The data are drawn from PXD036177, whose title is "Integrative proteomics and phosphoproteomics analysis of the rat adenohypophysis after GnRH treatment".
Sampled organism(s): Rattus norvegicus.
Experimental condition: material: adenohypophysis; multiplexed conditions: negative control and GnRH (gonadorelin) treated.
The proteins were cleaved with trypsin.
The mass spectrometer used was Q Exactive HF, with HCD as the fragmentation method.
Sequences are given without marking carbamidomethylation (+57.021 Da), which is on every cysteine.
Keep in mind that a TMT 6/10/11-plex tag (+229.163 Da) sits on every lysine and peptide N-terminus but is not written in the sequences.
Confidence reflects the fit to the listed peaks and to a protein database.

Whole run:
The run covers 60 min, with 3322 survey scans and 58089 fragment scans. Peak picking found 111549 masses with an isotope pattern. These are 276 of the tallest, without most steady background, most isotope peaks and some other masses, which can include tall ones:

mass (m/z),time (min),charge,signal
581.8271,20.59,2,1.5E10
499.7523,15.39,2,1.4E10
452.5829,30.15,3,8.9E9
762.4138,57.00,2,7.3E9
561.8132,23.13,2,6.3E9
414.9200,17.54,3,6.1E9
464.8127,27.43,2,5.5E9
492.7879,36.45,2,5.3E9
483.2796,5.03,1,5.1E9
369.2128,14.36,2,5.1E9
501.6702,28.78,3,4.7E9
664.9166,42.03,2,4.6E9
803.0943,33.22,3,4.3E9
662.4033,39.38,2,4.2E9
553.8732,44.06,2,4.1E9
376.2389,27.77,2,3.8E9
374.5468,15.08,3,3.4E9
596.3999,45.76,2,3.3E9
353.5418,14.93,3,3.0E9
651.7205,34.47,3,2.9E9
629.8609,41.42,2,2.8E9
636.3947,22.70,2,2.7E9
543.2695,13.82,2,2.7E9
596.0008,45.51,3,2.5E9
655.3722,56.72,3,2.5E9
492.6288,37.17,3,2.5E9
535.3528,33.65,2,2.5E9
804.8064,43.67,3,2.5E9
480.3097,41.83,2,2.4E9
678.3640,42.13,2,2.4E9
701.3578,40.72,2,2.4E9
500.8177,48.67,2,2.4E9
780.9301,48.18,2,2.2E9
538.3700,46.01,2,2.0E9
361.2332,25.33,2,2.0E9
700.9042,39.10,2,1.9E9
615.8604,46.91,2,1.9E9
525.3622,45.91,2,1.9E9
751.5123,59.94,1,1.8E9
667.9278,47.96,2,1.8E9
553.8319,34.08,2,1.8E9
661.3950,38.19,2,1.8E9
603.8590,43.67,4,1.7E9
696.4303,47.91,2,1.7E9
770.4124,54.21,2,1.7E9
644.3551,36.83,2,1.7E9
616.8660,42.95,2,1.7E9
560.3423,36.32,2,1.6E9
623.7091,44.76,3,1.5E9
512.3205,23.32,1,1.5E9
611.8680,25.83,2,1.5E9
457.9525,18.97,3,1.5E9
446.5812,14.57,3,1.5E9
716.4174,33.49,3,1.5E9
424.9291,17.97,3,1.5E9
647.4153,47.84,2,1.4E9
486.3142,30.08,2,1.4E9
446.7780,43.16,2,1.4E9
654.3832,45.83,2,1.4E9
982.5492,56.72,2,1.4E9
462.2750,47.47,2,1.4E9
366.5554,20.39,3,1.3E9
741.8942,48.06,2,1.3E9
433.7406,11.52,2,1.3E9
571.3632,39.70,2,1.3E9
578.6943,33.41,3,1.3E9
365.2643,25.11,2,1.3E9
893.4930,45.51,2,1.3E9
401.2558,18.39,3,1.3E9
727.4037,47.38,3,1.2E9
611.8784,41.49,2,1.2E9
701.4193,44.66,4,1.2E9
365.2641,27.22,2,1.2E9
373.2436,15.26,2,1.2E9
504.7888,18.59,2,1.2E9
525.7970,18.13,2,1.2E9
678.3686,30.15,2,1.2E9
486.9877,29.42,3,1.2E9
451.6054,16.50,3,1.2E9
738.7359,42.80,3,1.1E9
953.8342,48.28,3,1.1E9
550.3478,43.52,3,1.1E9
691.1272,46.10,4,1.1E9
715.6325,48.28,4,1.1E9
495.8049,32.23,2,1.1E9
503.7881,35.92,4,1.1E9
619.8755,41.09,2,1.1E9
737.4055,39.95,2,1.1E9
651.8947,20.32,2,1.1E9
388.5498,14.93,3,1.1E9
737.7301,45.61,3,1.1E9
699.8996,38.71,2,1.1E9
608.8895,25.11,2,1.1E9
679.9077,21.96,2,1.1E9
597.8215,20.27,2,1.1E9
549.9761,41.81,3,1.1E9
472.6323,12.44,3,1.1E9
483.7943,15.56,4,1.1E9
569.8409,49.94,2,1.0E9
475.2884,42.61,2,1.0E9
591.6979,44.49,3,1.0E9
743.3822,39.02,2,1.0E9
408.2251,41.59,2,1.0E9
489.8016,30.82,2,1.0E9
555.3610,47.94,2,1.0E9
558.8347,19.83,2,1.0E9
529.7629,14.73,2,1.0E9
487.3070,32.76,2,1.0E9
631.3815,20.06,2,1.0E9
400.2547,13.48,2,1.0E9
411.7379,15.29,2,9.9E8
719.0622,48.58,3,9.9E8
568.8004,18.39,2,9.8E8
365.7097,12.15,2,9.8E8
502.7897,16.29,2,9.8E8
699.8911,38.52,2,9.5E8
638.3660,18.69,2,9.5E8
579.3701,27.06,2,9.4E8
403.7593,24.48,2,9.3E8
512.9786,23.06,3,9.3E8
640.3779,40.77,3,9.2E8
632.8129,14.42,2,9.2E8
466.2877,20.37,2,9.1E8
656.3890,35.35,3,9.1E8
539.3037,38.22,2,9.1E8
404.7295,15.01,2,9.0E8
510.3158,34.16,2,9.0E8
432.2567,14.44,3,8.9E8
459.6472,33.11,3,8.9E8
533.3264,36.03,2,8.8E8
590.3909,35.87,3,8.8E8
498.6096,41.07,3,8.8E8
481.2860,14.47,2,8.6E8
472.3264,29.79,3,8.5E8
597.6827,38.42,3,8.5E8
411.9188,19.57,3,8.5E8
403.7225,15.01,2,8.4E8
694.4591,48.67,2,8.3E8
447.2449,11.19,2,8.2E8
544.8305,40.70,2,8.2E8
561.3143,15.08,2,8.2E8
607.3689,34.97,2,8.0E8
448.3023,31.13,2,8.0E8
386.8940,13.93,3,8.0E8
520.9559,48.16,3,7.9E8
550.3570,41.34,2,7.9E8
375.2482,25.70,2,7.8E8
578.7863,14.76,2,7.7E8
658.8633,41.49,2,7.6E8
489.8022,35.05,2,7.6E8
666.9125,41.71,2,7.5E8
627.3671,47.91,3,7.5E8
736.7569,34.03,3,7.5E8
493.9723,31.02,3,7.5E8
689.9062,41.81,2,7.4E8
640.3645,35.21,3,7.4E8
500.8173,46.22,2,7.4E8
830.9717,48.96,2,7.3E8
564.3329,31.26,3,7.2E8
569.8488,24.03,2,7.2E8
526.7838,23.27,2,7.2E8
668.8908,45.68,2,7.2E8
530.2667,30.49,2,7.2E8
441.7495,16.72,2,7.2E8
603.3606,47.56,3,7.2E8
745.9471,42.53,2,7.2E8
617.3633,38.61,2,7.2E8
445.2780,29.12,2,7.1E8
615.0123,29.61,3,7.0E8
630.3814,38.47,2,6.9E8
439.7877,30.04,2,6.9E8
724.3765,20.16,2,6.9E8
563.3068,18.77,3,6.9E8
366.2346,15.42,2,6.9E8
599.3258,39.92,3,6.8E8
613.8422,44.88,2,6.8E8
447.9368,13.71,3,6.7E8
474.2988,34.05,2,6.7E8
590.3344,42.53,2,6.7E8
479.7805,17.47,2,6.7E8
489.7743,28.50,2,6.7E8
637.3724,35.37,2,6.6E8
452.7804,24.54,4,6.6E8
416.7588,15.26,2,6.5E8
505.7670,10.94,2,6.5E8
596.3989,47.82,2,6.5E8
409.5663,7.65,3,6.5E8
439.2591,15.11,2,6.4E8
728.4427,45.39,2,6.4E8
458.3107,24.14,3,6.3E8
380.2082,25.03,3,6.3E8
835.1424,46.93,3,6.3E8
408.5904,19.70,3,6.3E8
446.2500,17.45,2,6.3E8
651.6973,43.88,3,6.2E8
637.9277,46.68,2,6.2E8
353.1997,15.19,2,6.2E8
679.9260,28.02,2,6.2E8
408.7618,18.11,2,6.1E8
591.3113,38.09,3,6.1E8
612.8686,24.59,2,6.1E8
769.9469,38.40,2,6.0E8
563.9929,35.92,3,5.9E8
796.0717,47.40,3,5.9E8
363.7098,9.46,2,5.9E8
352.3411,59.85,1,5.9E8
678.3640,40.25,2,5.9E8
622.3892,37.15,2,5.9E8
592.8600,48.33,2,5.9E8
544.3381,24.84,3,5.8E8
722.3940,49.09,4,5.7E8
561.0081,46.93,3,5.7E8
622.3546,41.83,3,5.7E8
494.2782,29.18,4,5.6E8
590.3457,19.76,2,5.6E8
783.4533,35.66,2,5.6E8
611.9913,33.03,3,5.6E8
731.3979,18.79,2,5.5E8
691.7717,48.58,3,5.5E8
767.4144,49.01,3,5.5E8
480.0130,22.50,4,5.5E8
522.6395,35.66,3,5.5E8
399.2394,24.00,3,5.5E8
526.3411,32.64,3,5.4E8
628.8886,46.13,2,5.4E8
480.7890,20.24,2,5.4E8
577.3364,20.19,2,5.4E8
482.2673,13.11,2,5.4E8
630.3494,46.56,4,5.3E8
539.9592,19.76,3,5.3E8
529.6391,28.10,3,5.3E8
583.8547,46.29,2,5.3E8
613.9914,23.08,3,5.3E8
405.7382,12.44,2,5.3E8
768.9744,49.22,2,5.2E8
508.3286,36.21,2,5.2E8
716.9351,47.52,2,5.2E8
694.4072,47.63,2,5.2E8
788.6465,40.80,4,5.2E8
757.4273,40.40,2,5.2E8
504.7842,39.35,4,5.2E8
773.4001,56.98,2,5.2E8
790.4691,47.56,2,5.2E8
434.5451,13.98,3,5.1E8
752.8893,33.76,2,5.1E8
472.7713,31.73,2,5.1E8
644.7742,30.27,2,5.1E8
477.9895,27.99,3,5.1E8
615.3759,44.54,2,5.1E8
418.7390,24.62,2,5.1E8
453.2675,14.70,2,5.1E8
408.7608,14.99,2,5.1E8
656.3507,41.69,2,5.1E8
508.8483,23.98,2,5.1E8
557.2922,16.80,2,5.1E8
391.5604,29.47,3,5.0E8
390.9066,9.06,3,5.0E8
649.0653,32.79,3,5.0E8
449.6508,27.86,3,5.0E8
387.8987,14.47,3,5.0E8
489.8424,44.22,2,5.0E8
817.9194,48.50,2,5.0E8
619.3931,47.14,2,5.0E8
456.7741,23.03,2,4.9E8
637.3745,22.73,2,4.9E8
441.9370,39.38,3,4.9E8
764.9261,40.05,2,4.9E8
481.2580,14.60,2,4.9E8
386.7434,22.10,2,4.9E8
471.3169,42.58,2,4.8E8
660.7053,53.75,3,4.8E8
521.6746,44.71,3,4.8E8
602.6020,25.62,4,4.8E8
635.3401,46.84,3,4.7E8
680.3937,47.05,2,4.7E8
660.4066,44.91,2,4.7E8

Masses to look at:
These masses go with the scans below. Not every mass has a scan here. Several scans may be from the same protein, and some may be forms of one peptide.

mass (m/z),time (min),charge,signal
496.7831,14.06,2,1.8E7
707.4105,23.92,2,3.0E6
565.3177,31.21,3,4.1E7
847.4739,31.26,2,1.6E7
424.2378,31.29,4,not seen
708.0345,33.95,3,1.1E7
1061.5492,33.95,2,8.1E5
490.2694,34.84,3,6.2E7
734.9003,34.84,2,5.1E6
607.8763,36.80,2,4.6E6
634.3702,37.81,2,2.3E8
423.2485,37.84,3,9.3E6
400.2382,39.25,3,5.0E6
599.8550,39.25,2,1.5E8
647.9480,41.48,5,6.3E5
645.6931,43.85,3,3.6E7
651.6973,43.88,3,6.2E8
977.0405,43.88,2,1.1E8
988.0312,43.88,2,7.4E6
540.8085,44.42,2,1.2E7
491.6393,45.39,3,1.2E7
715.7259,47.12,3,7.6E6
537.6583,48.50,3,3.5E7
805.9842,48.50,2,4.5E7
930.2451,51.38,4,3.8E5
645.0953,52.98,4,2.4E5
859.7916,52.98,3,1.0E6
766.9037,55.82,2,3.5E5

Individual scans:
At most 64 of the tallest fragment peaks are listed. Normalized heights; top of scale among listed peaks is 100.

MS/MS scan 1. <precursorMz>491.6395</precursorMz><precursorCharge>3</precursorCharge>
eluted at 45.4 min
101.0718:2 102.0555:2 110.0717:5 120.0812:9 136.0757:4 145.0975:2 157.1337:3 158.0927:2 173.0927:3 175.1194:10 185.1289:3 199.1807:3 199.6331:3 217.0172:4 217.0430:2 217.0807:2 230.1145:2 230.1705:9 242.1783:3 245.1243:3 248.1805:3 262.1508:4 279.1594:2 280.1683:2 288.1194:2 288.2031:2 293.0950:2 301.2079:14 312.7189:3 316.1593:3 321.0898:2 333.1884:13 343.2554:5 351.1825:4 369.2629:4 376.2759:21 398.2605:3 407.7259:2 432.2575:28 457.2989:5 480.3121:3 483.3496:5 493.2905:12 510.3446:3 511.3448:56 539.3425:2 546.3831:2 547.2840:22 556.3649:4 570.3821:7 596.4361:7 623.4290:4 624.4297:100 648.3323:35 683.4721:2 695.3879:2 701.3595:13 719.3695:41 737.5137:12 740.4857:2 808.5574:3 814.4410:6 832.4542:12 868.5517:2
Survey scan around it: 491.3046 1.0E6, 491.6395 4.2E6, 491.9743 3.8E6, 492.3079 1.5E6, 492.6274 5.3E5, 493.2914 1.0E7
First choice: unknown

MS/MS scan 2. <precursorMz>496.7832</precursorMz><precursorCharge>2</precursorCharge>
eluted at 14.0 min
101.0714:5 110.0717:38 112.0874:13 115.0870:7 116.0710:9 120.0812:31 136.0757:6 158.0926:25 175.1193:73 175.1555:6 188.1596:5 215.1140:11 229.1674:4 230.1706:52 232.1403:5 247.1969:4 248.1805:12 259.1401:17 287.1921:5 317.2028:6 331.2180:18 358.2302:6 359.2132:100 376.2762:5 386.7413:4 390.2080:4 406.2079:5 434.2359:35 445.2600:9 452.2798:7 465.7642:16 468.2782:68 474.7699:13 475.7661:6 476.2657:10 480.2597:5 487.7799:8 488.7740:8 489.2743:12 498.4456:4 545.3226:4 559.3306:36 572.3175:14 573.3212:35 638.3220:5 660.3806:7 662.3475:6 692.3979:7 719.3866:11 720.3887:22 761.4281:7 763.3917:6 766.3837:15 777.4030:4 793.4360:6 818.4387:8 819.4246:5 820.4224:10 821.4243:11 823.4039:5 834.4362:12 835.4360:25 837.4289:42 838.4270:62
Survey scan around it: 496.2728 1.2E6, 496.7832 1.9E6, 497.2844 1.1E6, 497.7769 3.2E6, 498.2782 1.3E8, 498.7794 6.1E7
First choice: TLDTTGR - confident
Protein: Carnitine O-palmitoyltransferase 1, liver isoform (Cpt1a, P32198)
Assigned peaks:
112.0874 → imm R-NH3
158.0926 → y1-NH3
175.1193 → y1
215.1140 → y2-NH3
230.1706 → cleaved tag
232.1403 → y2
331.2180 → b1
434.2359 → y4
487.7799 → precursor-H2O²⁺
559.3306 → b3
660.3806 → b4
662.3475 → y6
761.4281 → b5
818.4387 → b6

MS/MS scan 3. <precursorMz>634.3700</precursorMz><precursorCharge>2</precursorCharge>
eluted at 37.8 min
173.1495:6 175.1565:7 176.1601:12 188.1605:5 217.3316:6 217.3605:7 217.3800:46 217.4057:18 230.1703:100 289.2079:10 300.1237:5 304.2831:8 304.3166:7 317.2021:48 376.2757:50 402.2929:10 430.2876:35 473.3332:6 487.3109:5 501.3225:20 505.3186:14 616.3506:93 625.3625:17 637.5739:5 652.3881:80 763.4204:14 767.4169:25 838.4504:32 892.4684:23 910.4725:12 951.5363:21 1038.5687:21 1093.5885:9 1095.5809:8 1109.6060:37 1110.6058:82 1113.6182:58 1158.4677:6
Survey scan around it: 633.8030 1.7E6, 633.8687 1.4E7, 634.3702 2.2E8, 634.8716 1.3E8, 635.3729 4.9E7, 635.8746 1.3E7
First choice: SLADFEK - confident
Protein: 26S proteasome non-ATPase regulatory subunit 11 (Psmd11, F1LMZ8)
Assigned peaks:
230.1703 → cleaved tag
289.2079 → a1
317.2021 → b1
376.2757 → y1
402.2929 → a2
430.2876 → b2
473.3332 → a3
487.3109 → y2-H2O
501.3225 → b3
505.3186 → y2
616.3506 → b4
625.3625 → precursor-H2O²⁺
652.3881 → y3
763.4204 → b5
767.4169 → y4
838.4504 → y5
892.4684 → b6
951.5363 → y6

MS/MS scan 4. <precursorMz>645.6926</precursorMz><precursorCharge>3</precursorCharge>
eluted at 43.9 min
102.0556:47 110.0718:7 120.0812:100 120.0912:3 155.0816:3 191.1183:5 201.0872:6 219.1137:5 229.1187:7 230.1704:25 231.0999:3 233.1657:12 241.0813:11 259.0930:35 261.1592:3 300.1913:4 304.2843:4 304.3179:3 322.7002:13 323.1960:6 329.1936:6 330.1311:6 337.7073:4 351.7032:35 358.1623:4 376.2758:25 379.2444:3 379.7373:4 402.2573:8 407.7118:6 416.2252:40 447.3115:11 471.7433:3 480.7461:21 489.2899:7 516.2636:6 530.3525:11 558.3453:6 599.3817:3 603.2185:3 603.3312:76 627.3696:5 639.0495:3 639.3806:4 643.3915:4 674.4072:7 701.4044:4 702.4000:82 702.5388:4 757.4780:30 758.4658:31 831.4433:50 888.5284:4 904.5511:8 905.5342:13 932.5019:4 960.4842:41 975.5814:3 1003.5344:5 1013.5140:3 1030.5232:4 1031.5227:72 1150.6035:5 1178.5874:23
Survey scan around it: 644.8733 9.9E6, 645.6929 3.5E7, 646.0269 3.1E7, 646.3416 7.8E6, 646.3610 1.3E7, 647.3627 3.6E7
First choice: TASNVEEAFINT[-18.0106]AK - fairly confident
Protein: Ras-related protein Rab-2A (Rab2a, P05712)
Assigned peaks:
102.0556 → imm E
120.0812 → imm F
155.0816 → internal T[-18.0106]A
191.1183 → internal AF-CO
201.0872 → internal EA
219.1137 → internal AF
229.1187 → internal VE
230.1704 → cleaved tag
231.0999 → internal EE-CO
233.1657 → internal FI-CO
241.0813 → internal EE-H2O
259.0930 → internal EE
261.1592 → internal FI
322.7002 → y4²⁺
330.1311 → internal EEA
358.1623 → internal VEE
376.2758 → y1
379.2444 → y5²⁺
402.2573 → b2
447.3115 → y2
489.2899 → b3
530.3525 → y3
603.3312 → b4
627.3696 → y4-NH3
674.4072 → a5
702.4000 → b5
757.4780 → y5
831.4433 → b6
904.5511 → y6
960.4842 → b7
975.5814 → y7
1003.5344 → a8
1013.5140 → b8-H2O
1031.5227 → b8
1150.6035 → a9
1178.5874 → b9

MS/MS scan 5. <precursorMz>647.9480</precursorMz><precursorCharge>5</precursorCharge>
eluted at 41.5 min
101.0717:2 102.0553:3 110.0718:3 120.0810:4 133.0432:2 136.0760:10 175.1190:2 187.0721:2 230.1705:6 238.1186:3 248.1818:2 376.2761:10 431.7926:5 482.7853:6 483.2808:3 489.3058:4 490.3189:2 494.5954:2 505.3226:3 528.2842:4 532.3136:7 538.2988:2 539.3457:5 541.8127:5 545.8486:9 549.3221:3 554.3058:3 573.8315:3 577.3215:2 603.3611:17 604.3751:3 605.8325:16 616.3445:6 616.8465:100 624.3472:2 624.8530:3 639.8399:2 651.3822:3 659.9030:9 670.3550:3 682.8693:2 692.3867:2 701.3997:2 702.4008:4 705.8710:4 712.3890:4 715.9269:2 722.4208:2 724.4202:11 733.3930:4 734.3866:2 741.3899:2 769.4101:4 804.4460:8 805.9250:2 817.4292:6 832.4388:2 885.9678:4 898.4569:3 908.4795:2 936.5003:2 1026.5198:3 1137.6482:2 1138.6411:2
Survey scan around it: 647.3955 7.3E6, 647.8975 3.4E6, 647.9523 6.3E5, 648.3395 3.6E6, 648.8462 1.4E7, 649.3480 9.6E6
First choice: FKDDVM[+15.9949]PGTYCEIDLDKEK - confident
Protein: Transmembrane 9 superfamily member (Tm9sf3, D3ZUD8)
Assigned peaks:
102.0553 → imm E
120.0810 → imm F
133.0432 → imm C(cam)
136.0760 → imm Y
230.1705 → cleaved tag
376.2761 → y1
431.7926 → y3²⁺
483.2808 → y8³⁺
489.3058 → y4²⁺
505.3226 → y2
532.3136 → b5²⁺
545.8486 → y5²⁺
603.3611 → y6²⁺
605.8325 → b6²⁺
659.9030 → y7²⁺
682.8693 → b8²⁺
701.3997 → internal DLDK
724.4202 → y8²⁺
733.3930 → b9²⁺
804.4460 → y9²⁺
805.9250 → b10-H2O²⁺
885.9678 → y10²⁺
936.5003 → y11²⁺
Likely co-fragmented peptide: ATFYGEQVDYYK (3+), giving b3 549.3221, y3 702.4008, b4 712.3890, b5 769.4101, y4 817.4292, b6 898.4569

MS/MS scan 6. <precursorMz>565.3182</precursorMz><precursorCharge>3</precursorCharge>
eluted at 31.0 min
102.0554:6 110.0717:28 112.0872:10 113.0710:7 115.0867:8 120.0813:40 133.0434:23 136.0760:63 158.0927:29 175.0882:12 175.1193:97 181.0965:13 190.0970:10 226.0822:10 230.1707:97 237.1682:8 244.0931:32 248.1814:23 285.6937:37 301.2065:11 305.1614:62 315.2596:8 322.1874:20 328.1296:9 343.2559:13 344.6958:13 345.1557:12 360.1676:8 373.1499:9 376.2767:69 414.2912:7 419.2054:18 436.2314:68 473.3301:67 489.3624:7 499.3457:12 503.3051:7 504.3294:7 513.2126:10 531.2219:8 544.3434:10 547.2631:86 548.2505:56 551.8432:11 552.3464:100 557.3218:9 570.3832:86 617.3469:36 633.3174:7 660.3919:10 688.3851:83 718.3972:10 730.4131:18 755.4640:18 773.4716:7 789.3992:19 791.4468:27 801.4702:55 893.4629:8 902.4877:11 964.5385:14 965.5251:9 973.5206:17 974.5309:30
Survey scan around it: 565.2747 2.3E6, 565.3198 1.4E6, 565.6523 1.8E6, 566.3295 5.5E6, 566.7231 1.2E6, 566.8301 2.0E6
First choice: TTANAIYCPPK - confident
Protein: 26S proteasome non-ATPase regulatory subunit 11 (Psmd11, F1LMZ8)
Assigned peaks:
133.0434 → imm C(cam)
136.0760 → imm Y
230.1707 → cleaved tag
237.1682 → y2²⁺
285.6937 → y3²⁺
376.2767 → y1
473.3301 → y2
503.3051 → b3
570.3832 → y3
617.3469 → b4
660.3919 → a5
688.3851 → b5
730.4131 → y4
773.4716 → a6
801.4702 → b6
964.5385 → b7

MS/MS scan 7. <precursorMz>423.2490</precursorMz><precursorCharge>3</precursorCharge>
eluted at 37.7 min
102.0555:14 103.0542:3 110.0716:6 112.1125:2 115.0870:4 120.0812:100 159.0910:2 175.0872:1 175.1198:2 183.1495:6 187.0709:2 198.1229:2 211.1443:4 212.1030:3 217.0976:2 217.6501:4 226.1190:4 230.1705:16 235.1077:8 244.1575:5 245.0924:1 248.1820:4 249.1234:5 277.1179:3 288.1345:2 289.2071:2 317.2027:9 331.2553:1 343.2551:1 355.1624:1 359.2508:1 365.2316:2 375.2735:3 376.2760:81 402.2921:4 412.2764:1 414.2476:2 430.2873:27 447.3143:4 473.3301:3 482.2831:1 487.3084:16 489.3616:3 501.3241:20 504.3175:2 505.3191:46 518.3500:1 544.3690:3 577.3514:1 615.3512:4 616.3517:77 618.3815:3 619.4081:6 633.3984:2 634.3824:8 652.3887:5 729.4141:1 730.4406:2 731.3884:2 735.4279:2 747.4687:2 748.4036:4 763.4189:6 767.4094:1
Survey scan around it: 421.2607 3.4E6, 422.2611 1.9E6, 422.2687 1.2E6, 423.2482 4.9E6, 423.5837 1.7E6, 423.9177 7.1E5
Same neutral mass as scan 3, at another charge and at about the same time. The peaks in common include scan 3's b2, b3, b4, b5, y1, y2, y3 and y4.
First choice: SLADFEK - confident
Protein: 26S proteasome non-ATPase regulatory subunit 11 (Psmd11, F1LMZ8)
Assigned peaks:
102.0555 → imm E
120.0812 → imm F
187.0709 → internal AD
230.1705 → cleaved tag
244.1575 → y2-H2O²⁺
249.1234 → internal FE-CO
277.1179 → internal FE
289.2071 → a1
317.2027 → b1
359.2508 → y1-NH3
376.2760 → y1
402.2921 → a2
412.2764 → b2-H2O
430.2873 → b2
473.3301 → a3
487.3084 → y2-H2O
501.3241 → b3
505.3191 → y2
616.3517 → b4
634.3824 → y3-H2O
652.3887 → y3
735.4279 → a5
763.4189 → b5
767.4094 → y4

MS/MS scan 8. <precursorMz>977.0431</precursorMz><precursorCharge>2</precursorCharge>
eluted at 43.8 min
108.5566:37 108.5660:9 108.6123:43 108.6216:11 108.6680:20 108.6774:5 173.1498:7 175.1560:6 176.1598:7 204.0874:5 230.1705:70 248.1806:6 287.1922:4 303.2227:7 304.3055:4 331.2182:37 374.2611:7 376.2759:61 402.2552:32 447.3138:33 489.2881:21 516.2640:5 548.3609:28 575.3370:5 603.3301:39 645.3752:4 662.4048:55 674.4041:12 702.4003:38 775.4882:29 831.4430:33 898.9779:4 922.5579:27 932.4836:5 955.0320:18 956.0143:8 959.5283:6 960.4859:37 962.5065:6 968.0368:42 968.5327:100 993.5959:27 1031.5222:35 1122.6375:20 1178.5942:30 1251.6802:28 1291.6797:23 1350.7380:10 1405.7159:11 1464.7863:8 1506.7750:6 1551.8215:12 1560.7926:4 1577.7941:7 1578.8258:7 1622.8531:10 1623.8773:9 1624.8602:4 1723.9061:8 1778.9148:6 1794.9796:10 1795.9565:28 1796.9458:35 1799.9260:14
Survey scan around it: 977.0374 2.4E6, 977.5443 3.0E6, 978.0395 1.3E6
Compared with scan 4, this peptide measures about 18.02 Da heavier. Shared peaks include scan 4's b4, b5, b6, b7, b8, b9, y1 and y2. Shifted by that mass: that scan's y3 to 548.3609, y5 to 775.4882, y6 to 922.5579, y7 to 993.5959.
First choice: TASNVEEAFINTAK - confident
Protein: Ras-related protein Rab-2A (Rab2a, P05712)
Assigned peaks:
230.1705 → cleaved tag
303.2227 → a1
331.2182 → b1
374.2611 → a2
376.2759 → y1
402.2552 → b2
447.3138 → y2
489.2881 → b3
548.3609 → y3
575.3370 → a4
603.3301 → b4
645.3752 → y4-NH3
662.4048 → y4
674.4041 → a5
702.4003 → b5
775.4882 → y5
831.4430 → b6
922.5579 → y6
932.4836 → a7
960.4859 → b7
968.0368 → precursor-H2O²⁺
968.5327 → precursor-NH3²⁺
993.5959 → y7
1031.5222 → b8
1122.6375 → y8
1178.5942 → b9
1251.6802 → y9
1291.6797 → b10
1350.7380 → y10
1405.7159 → b11
1464.7863 → y11
1506.7750 → b12
1551.8215 → y12
1577.7941 → b13
1622.8531 → y13

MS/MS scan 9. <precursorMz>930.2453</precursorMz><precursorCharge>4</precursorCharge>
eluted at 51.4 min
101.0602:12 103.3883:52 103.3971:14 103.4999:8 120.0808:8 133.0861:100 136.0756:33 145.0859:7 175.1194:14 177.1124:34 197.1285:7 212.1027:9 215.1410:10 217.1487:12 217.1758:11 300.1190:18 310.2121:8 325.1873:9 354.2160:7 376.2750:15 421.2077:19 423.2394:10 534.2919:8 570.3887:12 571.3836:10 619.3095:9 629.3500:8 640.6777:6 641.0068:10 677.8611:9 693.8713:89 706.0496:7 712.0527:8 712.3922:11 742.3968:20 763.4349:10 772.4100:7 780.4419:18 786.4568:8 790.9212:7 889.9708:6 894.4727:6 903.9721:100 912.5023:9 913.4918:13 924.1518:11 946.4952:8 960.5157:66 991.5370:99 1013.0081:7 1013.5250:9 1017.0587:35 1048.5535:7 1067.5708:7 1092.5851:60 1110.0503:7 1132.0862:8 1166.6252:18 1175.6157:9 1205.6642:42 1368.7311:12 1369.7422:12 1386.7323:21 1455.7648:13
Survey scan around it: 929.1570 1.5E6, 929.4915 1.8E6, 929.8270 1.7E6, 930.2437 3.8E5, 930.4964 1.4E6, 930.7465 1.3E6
First choice: INSQRPFNAEPPPELLTESYITPNPIFFTR - confident
Protein: Sulfite oxidase, mitochondrial (Suox, Q07116)
Assigned peaks:
120.0808 → imm F
136.0756 → imm Y
175.1194 → y1
197.1285 → internal LT-H2O
212.1027 → internal PN
215.1410 → internal LT
325.1873 → internal NPI
421.2077 → internal EPPP
423.2394 → y3
534.2919 → internal PPPEL
629.3500 → b9²⁺
693.8713 → b10²⁺
742.3968 → b11²⁺
780.4419 → y6
790.9212 → b12²⁺
903.9721 → b14²⁺
960.5157 → b15²⁺
991.5370 → y8
1017.0587 → b16²⁺
1067.5708 → b17²⁺
1092.5851 → y9
1166.6252 → y20²⁺
1175.6157 → b19²⁺
1205.6642 → y10
1368.7311 → y11
1369.7422 → y11 M+1
1386.7323 → b10
1455.7648 → y12

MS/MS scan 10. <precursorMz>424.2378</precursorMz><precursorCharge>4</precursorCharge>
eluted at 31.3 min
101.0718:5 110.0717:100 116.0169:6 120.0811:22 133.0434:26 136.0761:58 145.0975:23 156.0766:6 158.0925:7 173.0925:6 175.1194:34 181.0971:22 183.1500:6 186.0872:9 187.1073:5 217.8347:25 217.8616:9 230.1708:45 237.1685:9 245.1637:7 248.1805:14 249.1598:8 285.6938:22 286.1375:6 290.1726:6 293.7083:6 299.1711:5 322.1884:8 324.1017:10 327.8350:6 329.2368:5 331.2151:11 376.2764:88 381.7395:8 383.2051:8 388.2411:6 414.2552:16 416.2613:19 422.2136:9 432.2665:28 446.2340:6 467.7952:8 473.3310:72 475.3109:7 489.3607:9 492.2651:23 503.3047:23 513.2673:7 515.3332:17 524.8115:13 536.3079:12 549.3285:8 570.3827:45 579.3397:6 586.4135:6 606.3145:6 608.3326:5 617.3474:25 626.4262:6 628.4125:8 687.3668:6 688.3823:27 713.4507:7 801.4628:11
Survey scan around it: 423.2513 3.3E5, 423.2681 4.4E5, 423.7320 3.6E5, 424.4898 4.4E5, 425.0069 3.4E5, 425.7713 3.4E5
The same neutral mass as scan 6, at another charge and at about the same time. The peaks in common include scan 6's b4, b5, b6, y1, y2, y2²⁺, y3 and y3²⁺.
First choice: TTANAIYCPPK - fairly confident
Protein: 26S proteasome non-ATPase regulatory subunit 11 (Psmd11, F1LMZ8)
Assigned peaks:
133.0434 → imm C(cam)
136.0761 → imm Y
145.0975 → internal TA-CO
158.0925 → internal AN-CO
173.0925 → internal TA
186.0872 → internal AN
230.1708 → cleaved tag
237.1685 → y2²⁺
285.6938 → y3²⁺
299.1711 → internal NAI
324.1017 → internal YC
331.2151 → b1
376.2764 → y1
414.2552 → b2-H2O
432.2665 → b2
473.3310 → y2
475.3109 → a3
503.3047 → b3
570.3827 → y3
617.3474 → b4
688.3823 → b5
801.4628 → b6

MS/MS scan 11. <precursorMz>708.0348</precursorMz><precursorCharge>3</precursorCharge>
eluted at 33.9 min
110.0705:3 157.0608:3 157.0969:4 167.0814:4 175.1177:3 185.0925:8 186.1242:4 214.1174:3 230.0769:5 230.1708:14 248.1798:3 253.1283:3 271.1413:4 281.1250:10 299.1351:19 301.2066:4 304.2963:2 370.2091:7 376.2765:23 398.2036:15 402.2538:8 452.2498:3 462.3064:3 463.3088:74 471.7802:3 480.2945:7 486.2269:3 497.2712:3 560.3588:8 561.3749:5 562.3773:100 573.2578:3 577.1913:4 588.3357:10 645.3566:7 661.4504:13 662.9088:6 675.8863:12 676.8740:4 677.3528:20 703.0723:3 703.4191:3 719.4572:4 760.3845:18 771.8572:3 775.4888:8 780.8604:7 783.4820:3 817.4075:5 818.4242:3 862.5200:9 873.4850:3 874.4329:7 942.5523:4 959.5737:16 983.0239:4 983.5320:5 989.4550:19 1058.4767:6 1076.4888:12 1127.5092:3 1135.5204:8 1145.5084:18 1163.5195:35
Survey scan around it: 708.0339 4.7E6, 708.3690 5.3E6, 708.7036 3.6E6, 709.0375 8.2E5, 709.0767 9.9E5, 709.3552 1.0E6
First choice: ATWGDGGDSSPSNVVSK - confident
Protein: Synaptosomal-associated protein 23 (Snap23, O70377)
Assigned peaks:
157.0969 → internal SP-CO
167.0814 → internal SP-H2O
185.0925 → internal SP
186.1242 → internal NV-CO
214.1174 → internal NV
230.0769 → internal GDG
230.1708 → cleaved tag
281.1250 → internal PSN-H2O
299.1351 → internal PSN
301.2066 → b1
376.2765 → y1
398.2036 → internal PSNV
402.2538 → b2
463.3088 → y2
471.7802 → y7-NH3²⁺
480.2945 → y7²⁺
497.2712 → internal PSNVV
562.3773 → y3
588.3357 → b3
645.3566 → b4
661.4504 → y4
760.3845 → b5
775.4888 → y5
817.4075 → b6
862.5200 → y6
874.4329 → b7
942.5523 → y7-NH3
959.5737 → y7
989.4550 → b8
1058.4767 → b9-H2O
1076.4888 → b9
1135.5204 → a10
1145.5084 → b10-H2O
1163.5195 → b10

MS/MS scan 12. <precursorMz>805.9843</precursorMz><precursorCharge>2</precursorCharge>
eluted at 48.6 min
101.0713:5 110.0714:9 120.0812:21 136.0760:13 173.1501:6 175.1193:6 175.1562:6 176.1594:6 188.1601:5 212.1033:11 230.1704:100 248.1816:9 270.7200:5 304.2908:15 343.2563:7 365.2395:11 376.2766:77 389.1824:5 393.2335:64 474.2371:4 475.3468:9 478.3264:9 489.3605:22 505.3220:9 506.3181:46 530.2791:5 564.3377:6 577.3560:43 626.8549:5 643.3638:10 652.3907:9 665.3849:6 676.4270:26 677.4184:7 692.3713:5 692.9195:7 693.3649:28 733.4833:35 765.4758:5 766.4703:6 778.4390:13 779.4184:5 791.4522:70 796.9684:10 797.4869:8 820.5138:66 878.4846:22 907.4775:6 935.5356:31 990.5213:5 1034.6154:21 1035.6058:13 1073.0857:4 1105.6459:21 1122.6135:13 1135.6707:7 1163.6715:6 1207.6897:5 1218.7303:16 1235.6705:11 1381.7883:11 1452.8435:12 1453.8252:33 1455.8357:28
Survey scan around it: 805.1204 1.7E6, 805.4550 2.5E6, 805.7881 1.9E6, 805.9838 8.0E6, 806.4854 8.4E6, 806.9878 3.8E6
First choice: YLAVDSPFLK - confident
Protein: Carnitine O-palmitoyltransferase 1, liver isoform (Cpt1a, P32198)
Assigned peaks:
120.0812 → imm F
136.0760 → imm Y
230.1704 → cleaved tag
365.2395 → a1
376.2766 → y1
393.2335 → b1
478.3264 → a2
489.3605 → y2
506.3181 → b2
577.3560 → b3
676.4270 → b4
733.4833 → y4
791.4522 → b5
820.5138 → y5
878.4846 → b6
935.5356 → y6
1034.6154 → y7
1105.6459 → y8
1122.6135 → b8
1218.7303 → y9

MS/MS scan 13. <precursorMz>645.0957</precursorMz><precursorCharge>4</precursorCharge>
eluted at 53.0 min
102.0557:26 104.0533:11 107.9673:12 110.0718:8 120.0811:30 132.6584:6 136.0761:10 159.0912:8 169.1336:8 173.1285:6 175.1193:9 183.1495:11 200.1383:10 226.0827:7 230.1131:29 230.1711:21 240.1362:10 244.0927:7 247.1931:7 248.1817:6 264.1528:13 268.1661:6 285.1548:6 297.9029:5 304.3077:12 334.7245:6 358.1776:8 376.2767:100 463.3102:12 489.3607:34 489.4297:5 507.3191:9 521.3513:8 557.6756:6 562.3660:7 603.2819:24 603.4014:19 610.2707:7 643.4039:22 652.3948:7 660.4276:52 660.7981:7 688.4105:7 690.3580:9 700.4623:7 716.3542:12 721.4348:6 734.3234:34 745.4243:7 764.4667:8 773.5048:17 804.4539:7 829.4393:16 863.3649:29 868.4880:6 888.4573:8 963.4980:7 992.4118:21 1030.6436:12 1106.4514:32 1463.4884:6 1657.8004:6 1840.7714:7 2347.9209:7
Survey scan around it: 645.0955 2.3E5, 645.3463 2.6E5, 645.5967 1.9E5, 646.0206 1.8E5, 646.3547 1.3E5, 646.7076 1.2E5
First choice: EDEMEENLTQVGSILGNLK - confident
Protein: Synaptosomal-associated protein 23 (Snap23, O70377)
Assigned peaks:
102.0557 → imm E
104.0533 → imm M
226.0827 → internal EN-H2O
230.1131 → internal TQ
230.1711 → cleaved tag
244.0927 → internal EN
285.1548 → internal QVG
376.2767 → y1
489.3607 → y2
507.3191 → y8-NH3²⁺
603.2819 → b3
603.4014 → y3
643.4039 → y4-NH3
660.4276 → y4
734.3234 → b4
773.5048 → y5
863.3649 → b5
992.4118 → b6
1030.6436 → y8
1106.4514 → b7

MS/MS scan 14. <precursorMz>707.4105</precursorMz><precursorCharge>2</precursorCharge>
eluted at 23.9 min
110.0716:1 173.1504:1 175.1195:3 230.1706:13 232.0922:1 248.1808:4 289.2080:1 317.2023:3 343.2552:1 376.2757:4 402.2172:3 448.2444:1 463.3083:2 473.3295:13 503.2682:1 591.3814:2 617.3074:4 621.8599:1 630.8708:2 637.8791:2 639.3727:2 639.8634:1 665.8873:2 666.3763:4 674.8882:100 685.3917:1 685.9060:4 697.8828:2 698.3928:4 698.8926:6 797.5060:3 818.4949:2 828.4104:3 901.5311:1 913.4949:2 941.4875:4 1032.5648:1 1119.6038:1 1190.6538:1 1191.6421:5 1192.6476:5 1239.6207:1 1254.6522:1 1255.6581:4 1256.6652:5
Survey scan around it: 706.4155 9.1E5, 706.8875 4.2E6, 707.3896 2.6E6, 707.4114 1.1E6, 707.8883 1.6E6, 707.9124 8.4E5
First choice: GDTNPNIPK - confident
Protein: Carnitine O-palmitoyltransferase 1, liver isoform (Cpt1a, P32198)
Assigned peaks:
230.1706 → cleaved tag
376.2757 → y1
402.2172 → b2
473.3295 → y2
503.2682 → b3
617.3074 → b4
698.3928 → precursor-H2O²⁺
698.8926 → precursor-NH3²⁺
797.5060 → y5
828.4104 → b6
913.4949 → a7
941.4875 → b7

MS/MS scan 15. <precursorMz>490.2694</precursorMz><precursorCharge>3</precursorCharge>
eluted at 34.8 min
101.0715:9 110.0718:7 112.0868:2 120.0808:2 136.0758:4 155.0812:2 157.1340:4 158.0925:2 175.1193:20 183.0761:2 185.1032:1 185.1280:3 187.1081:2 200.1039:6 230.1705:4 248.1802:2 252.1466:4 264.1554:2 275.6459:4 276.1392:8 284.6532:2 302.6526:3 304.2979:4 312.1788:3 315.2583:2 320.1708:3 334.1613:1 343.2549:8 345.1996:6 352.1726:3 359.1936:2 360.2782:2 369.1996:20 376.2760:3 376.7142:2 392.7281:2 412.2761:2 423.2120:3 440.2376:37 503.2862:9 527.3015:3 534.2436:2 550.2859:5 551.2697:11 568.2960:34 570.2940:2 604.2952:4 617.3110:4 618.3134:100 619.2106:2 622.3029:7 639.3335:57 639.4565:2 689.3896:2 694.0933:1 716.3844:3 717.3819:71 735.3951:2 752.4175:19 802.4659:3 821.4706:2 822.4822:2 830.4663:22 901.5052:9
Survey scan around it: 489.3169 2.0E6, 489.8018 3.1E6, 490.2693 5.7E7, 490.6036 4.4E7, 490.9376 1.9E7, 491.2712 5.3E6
First choice: LCDVLAQAGHR - confident
Protein: Sulfite oxidase, mitochondrial (Suox, Q07116)
Assigned peaks:
101.0715 → imm Q
110.0718 → imm H
112.0868 → imm R-NH3
157.1340 → internal LA-CO
158.0925 → y1-NH3
175.1193 → y1
185.1032 → y3²⁺
185.1280 → internal LA
200.1039 → internal AQ
230.1705 → cleaved tag
276.1392 → y5-NH3²⁺
284.6532 → y5²⁺
312.1788 → y2
315.2583 → a1
320.1708 → y6²⁺
343.2549 → b1
352.1726 → y3-NH3
369.1996 → y3
376.7142 → y7²⁺
423.2120 → y4-NH3
440.2376 → y4
503.2862 → b2
551.2697 → y5-NH3
568.2960 → y5
618.3134 → b3
622.3029 → y6-NH3
639.3335 → y6
689.3896 → a4
717.3819 → b4
735.3951 → y7-NH3
752.4175 → y7
802.4659 → a5
830.4663 → b5
901.5052 → b6

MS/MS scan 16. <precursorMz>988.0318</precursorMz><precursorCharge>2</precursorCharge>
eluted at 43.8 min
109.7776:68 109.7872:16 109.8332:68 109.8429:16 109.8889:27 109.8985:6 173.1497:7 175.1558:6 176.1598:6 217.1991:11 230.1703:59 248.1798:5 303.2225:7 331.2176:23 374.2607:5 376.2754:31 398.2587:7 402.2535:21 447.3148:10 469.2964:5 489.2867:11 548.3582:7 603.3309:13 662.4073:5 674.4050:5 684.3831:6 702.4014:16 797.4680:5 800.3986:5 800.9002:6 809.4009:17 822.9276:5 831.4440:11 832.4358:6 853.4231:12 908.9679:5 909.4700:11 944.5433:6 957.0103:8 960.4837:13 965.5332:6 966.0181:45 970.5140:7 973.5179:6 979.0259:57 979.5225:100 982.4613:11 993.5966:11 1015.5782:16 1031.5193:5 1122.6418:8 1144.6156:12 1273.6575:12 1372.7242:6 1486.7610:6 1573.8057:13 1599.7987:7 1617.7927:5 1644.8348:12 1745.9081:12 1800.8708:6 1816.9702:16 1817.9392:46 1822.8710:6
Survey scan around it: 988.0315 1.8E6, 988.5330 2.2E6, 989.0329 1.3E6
First choice: unknown

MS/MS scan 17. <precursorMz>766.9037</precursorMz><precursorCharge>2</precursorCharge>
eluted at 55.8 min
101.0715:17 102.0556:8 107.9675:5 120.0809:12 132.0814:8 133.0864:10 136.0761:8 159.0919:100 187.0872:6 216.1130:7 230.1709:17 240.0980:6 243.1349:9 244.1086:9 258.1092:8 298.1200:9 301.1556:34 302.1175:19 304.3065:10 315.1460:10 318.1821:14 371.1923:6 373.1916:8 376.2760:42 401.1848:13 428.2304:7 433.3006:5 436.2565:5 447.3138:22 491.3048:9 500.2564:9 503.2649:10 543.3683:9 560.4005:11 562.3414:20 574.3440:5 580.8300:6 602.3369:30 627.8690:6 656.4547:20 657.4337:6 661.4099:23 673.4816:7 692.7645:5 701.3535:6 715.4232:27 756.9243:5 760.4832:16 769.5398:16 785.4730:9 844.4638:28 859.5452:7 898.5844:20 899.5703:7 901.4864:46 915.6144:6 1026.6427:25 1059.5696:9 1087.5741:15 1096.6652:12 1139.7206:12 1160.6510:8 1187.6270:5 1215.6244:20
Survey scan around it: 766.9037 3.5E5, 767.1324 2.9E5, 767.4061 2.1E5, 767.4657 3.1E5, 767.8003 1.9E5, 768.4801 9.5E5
First choice: GDTVIEGWQWL - confident
Protein: Tubulin-specific chaperone D (rCG_35584, A6HLP7)
Assigned peaks:
101.0715 → imm Q
102.0556 → imm E
159.0919 → imm W
230.1709 → cleaved tag
318.1821 → y2
428.2304 → y3-H2O
503.2649 → b3
574.3440 → a4
602.3369 → b4
715.4232 → b5
844.4638 → b6
901.4864 → b7
1059.5696 → a8
1087.5741 → b8
1187.6270 → a9
1215.6244 → b9

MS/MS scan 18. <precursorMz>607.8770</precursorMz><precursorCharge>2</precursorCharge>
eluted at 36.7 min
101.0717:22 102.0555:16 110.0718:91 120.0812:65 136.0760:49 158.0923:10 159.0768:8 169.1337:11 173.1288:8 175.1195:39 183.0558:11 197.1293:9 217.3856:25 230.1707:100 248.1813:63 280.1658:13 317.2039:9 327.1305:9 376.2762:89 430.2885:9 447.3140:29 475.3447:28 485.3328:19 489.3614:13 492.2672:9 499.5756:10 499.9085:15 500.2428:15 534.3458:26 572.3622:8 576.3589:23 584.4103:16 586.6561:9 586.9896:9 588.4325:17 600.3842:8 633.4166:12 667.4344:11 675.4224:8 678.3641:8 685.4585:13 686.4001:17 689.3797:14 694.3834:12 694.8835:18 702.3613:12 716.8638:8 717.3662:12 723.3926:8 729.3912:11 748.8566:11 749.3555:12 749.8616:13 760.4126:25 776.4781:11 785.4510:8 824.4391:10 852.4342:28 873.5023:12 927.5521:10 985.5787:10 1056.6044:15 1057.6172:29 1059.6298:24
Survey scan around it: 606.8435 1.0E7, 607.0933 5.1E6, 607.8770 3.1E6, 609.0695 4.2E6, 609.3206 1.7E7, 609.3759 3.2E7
First choice: SLAANLQLR - fairly confident
Protein: Tubulin-specific chaperone D (rCG_35584, A6HLP7)
Assigned peaks:
101.0717 → imm Q
158.0923 → y1-NH3
175.1195 → y1
230.1707 → cleaved tag
317.2039 → b1
430.2885 → b2
572.3622 → b4
686.4001 → b5
927.5521 → b7

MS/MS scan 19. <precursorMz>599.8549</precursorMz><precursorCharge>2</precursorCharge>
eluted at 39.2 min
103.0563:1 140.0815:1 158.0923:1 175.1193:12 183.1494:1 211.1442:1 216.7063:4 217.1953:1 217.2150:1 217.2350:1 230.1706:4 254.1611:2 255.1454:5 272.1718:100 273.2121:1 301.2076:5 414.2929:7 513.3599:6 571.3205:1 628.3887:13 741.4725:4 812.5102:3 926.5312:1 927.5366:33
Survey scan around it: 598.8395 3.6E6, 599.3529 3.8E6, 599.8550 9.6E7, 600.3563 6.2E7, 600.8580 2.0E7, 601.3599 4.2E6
First choice: ALVDLADPR - confident
Protein: Neuroendocrine convertase 1 (Pcsk1, P28840)
Assigned peaks:
158.0923 → y1-NH3
175.1193 → y1
230.1706 → cleaved tag
254.1611 → y2-H2O
255.1454 → y2-NH3
272.1718 → y2
273.2121 → a1
301.2076 → b1
414.2929 → b2
513.3599 → b3
571.3205 → y5
628.3887 → b4
741.4725 → b5
812.5102 → b6
927.5366 → b7

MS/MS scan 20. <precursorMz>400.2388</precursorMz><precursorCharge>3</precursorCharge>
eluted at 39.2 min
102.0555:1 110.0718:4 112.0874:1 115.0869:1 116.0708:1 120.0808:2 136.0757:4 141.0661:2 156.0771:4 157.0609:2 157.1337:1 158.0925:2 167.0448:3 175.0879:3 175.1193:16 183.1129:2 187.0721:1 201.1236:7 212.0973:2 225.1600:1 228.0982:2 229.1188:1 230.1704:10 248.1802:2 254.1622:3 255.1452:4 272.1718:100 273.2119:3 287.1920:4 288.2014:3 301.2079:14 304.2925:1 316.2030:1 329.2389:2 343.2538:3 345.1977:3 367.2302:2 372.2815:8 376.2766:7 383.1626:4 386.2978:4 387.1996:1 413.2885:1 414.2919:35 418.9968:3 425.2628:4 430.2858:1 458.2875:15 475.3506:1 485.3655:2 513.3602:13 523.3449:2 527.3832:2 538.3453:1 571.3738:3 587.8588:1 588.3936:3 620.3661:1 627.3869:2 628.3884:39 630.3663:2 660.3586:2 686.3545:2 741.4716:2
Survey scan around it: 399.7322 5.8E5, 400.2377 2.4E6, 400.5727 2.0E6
The same neutral mass as scan 19, in a different charge state and at about the same time. Shared peaks include scan 19's b1, b2, b3, b4, b5, y1 and y2.
First choice: ALVDLADPR - confident
Protein: Neuroendocrine convertase 1 (Pcsk1, P28840)
Assigned peaks:
112.0874 → imm R-NH3
158.0925 → y1-NH3
175.1193 → y1
187.0721 → internal AD
201.1236 → internal DL-CO
229.1188 → internal DL
230.1704 → cleaved tag
254.1622 → y2-H2O
255.1452 → y2-NH3
272.1718 → y2
273.2119 → a1
301.2079 → b1
386.2978 → a2
387.1996 → y3
414.2919 → b2
485.3655 → a3
513.3602 → b3
628.3884 → b4
686.3545 → y6
741.4716 → b5

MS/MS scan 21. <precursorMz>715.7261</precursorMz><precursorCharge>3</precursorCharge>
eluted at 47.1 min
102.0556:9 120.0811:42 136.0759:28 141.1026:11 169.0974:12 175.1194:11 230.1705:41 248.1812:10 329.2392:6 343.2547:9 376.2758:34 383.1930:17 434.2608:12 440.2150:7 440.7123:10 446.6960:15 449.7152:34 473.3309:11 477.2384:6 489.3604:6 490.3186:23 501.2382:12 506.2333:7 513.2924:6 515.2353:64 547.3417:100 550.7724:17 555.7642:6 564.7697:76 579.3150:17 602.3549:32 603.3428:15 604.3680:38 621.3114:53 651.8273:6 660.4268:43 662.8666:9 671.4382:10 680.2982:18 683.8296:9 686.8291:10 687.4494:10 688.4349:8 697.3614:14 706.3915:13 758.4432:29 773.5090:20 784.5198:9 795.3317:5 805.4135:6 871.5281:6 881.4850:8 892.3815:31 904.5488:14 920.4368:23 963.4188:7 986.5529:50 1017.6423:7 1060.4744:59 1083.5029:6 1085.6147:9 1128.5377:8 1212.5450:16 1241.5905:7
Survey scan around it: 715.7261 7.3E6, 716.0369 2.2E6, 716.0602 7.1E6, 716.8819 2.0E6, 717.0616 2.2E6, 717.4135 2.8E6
First choice: QHSN[+0.9840]SNMVIMLIGNK - tentative; QHSNSN[+0.9840]MVIMLIGNK - doubtful; Q[+0.9840]HSNSNMVIMLIGNK - doubtful
Protein: Ras-related protein Rab-2A (Rab2a, P05712)
Assigned peaks for the first candidate:
230.1705 → cleaved tag
376.2758 → y1
440.7123 → b6-H2O²⁺
449.7152 → b6²⁺
490.3186 → y2
506.2333 → b7-H2O²⁺
515.2353 → b7²⁺
547.3417 → y3
555.7642 → b8-H2O²⁺
564.7697 → b8²⁺
621.3114 → b9²⁺
660.4268 → y4
686.8291 → b10²⁺
773.5090 → y5
904.5488 → y6
1017.6423 → y7
1128.5377 → b8

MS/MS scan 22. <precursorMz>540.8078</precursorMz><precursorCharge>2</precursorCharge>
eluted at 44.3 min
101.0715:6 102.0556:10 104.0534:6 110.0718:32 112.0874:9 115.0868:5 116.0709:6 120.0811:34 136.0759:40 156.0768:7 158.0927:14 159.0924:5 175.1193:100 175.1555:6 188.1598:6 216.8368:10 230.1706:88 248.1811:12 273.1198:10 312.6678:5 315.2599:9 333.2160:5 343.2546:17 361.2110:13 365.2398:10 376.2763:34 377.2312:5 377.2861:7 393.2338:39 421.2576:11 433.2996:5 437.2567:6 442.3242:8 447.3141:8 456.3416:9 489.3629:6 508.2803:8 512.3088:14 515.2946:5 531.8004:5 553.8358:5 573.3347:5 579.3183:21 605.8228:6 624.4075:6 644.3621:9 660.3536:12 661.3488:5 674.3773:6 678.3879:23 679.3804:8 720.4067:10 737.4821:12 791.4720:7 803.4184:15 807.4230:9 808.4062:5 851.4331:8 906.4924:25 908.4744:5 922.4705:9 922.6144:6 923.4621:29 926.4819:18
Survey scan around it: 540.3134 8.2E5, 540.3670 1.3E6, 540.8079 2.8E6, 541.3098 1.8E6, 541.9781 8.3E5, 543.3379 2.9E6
First choice: MFAVLDR - confident
Protein: Exocyst complex component 3 (Exoc3, Q62825)
Assigned peaks:
104.0534 → imm M
112.0874 → imm R-NH3
120.0811 → imm F
158.0927 → y1-NH3
175.1193 → y1
230.1706 → cleaved tag
273.1198 → y2-NH3
333.2160 → a1
361.2110 → b1
508.2803 → b2
531.8004 → precursor-H2O²⁺
573.3347 → y5
579.3183 → b3
678.3879 → b4
720.4067 → y6
791.4720 → b5
906.4924 → b6

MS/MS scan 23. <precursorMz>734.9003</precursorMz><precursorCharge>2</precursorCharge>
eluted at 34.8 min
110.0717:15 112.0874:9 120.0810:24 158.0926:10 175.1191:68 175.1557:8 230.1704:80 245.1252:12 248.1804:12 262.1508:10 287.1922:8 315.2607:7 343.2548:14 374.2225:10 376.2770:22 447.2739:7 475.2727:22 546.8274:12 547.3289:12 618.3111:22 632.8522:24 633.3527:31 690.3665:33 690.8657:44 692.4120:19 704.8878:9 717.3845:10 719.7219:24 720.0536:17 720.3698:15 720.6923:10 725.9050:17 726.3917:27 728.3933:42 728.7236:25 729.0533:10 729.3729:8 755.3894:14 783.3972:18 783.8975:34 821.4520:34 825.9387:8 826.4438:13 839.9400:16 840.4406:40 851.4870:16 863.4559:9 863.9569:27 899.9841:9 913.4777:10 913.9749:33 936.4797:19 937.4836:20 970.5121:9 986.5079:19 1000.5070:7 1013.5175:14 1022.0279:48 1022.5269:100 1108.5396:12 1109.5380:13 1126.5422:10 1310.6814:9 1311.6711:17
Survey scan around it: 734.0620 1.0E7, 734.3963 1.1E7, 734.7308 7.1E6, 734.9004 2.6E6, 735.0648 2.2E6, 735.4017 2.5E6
Same neutral mass as scan 15, at another charge and at about the same time. Shared peaks include that scan's b1, b3, b4 and y1.
First choice: LCDVLAQAGHR - fairly confident
Protein: Sulfite oxidase, mitochondrial (Suox, Q07116)
Assigned peaks:
110.0717 → imm H
112.0874 → imm R-NH3
158.0926 → y1-NH3
175.1191 → y1
230.1704 → cleaved tag
315.2607 → a1
343.2548 → b1
618.3111 → b3
717.3845 → b4
726.3917 → precursor-NH3²⁺
851.4870 → y8
1108.5396 → y10-H2O
1109.5380 → y10-H2O M+1
1126.5422 → y10
Likely co-fragmented peptide: GSTPYKGDDEGIFISR (3+), giving y2 262.1508, b2 374.2225, b3 475.2727, y6 692.4120, y7 821.4520, y8 936.4797

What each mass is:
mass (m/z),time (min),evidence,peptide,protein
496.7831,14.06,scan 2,TLDTTGR,Cpt1a
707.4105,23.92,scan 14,GDTNPNIPK,Cpt1a
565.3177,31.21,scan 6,TTANAIYCPPK,Psmd11
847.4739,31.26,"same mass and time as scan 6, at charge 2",TTANAIYCPPK,Psmd11
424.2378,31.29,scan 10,TTANAIYCPPK,Psmd11
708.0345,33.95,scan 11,ATWGDGGDSSPSNVVSK,Snap23
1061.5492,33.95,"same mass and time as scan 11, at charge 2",ATWGDGGDSSPSNVVSK,Snap23
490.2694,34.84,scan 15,LCDVLAQAGHR,Suox
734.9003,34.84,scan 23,LCDVLAQAGHR,Suox
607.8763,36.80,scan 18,SLAANLQLR,Tubulin-specific chaperone D (A6HLP7)
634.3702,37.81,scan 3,SLADFEK,Psmd11
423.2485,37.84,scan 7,SLADFEK,Psmd11
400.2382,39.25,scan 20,ALVDLADPR,Pcsk1
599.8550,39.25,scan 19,ALVDLADPR,Pcsk1
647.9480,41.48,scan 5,FKDDVM[+15.9949]PGTYCEIDLDKEK,Tm9sf3
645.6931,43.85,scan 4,TASNVEEAFINT[-18.0106]AK,Rab2a
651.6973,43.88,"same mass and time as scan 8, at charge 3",TASNVEEAFINTAK,Rab2a
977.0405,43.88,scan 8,TASNVEEAFINTAK,Rab2a
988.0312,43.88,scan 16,unknown,-
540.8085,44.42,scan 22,MFAVLDR,Exoc3
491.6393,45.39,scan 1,unknown,-
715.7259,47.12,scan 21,QHSN[+0.9840]SNMVIMLIGNK (site uncertain),Rab2a
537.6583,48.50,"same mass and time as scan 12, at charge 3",YLAVDSPFLK,Cpt1a
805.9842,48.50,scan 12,YLAVDSPFLK,Cpt1a
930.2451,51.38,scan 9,INSQRPFNAEPPPELLTESYITPNPIFFTR,Suox
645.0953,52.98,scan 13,EDEMEENLTQVGSILGNLK,Snap23
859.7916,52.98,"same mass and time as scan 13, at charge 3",EDEMEENLTQVGSILGNLK,Snap23
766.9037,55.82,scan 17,GDTVIEGWQWL,Tubulin-specific chaperone D (A6HLP7)

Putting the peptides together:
- Scans 2, 12 and 14: 3 peptides of Carnitine O-palmitoyltransferase 1, liver isoform (Cpt1a, P32198). These scans cover residues 90-96, 506-514 and 666-675 of its 773 residues.
- Scans 3, 6, 7 and 10: 2 peptides of 26S proteasome non-ATPase regulatory subunit 11 (Psmd11, F1LMZ8). These scans cover residues 195-205 and 298-304 of its 422 residues.
- Scans 4, 8 and 21: 2 peptides of Ras-related protein Rab-2A (Rab2a, P05712). These scans cover residues 106-120 and 152-165 of its 212 residues.
- Scans 9, 15 and 23: 2 peptides of Sulfite oxidase, mitochondrial (Suox, Q07116). These scans cover residues 189-218 and 299-309 of its 546 residues.
- Scans 11 and 13: 2 peptides of Synaptosomal-associated protein 23 (Snap23, O70377). These scans cover residues 101-117 and 148-166 of its 210 residues.
- Scans 17 and 18: 2 peptides of Tubulin-specific chaperone D (rCG_35584, A6HLP7). These scans cover residues 324-332 and 673-683 of its 1172 residues.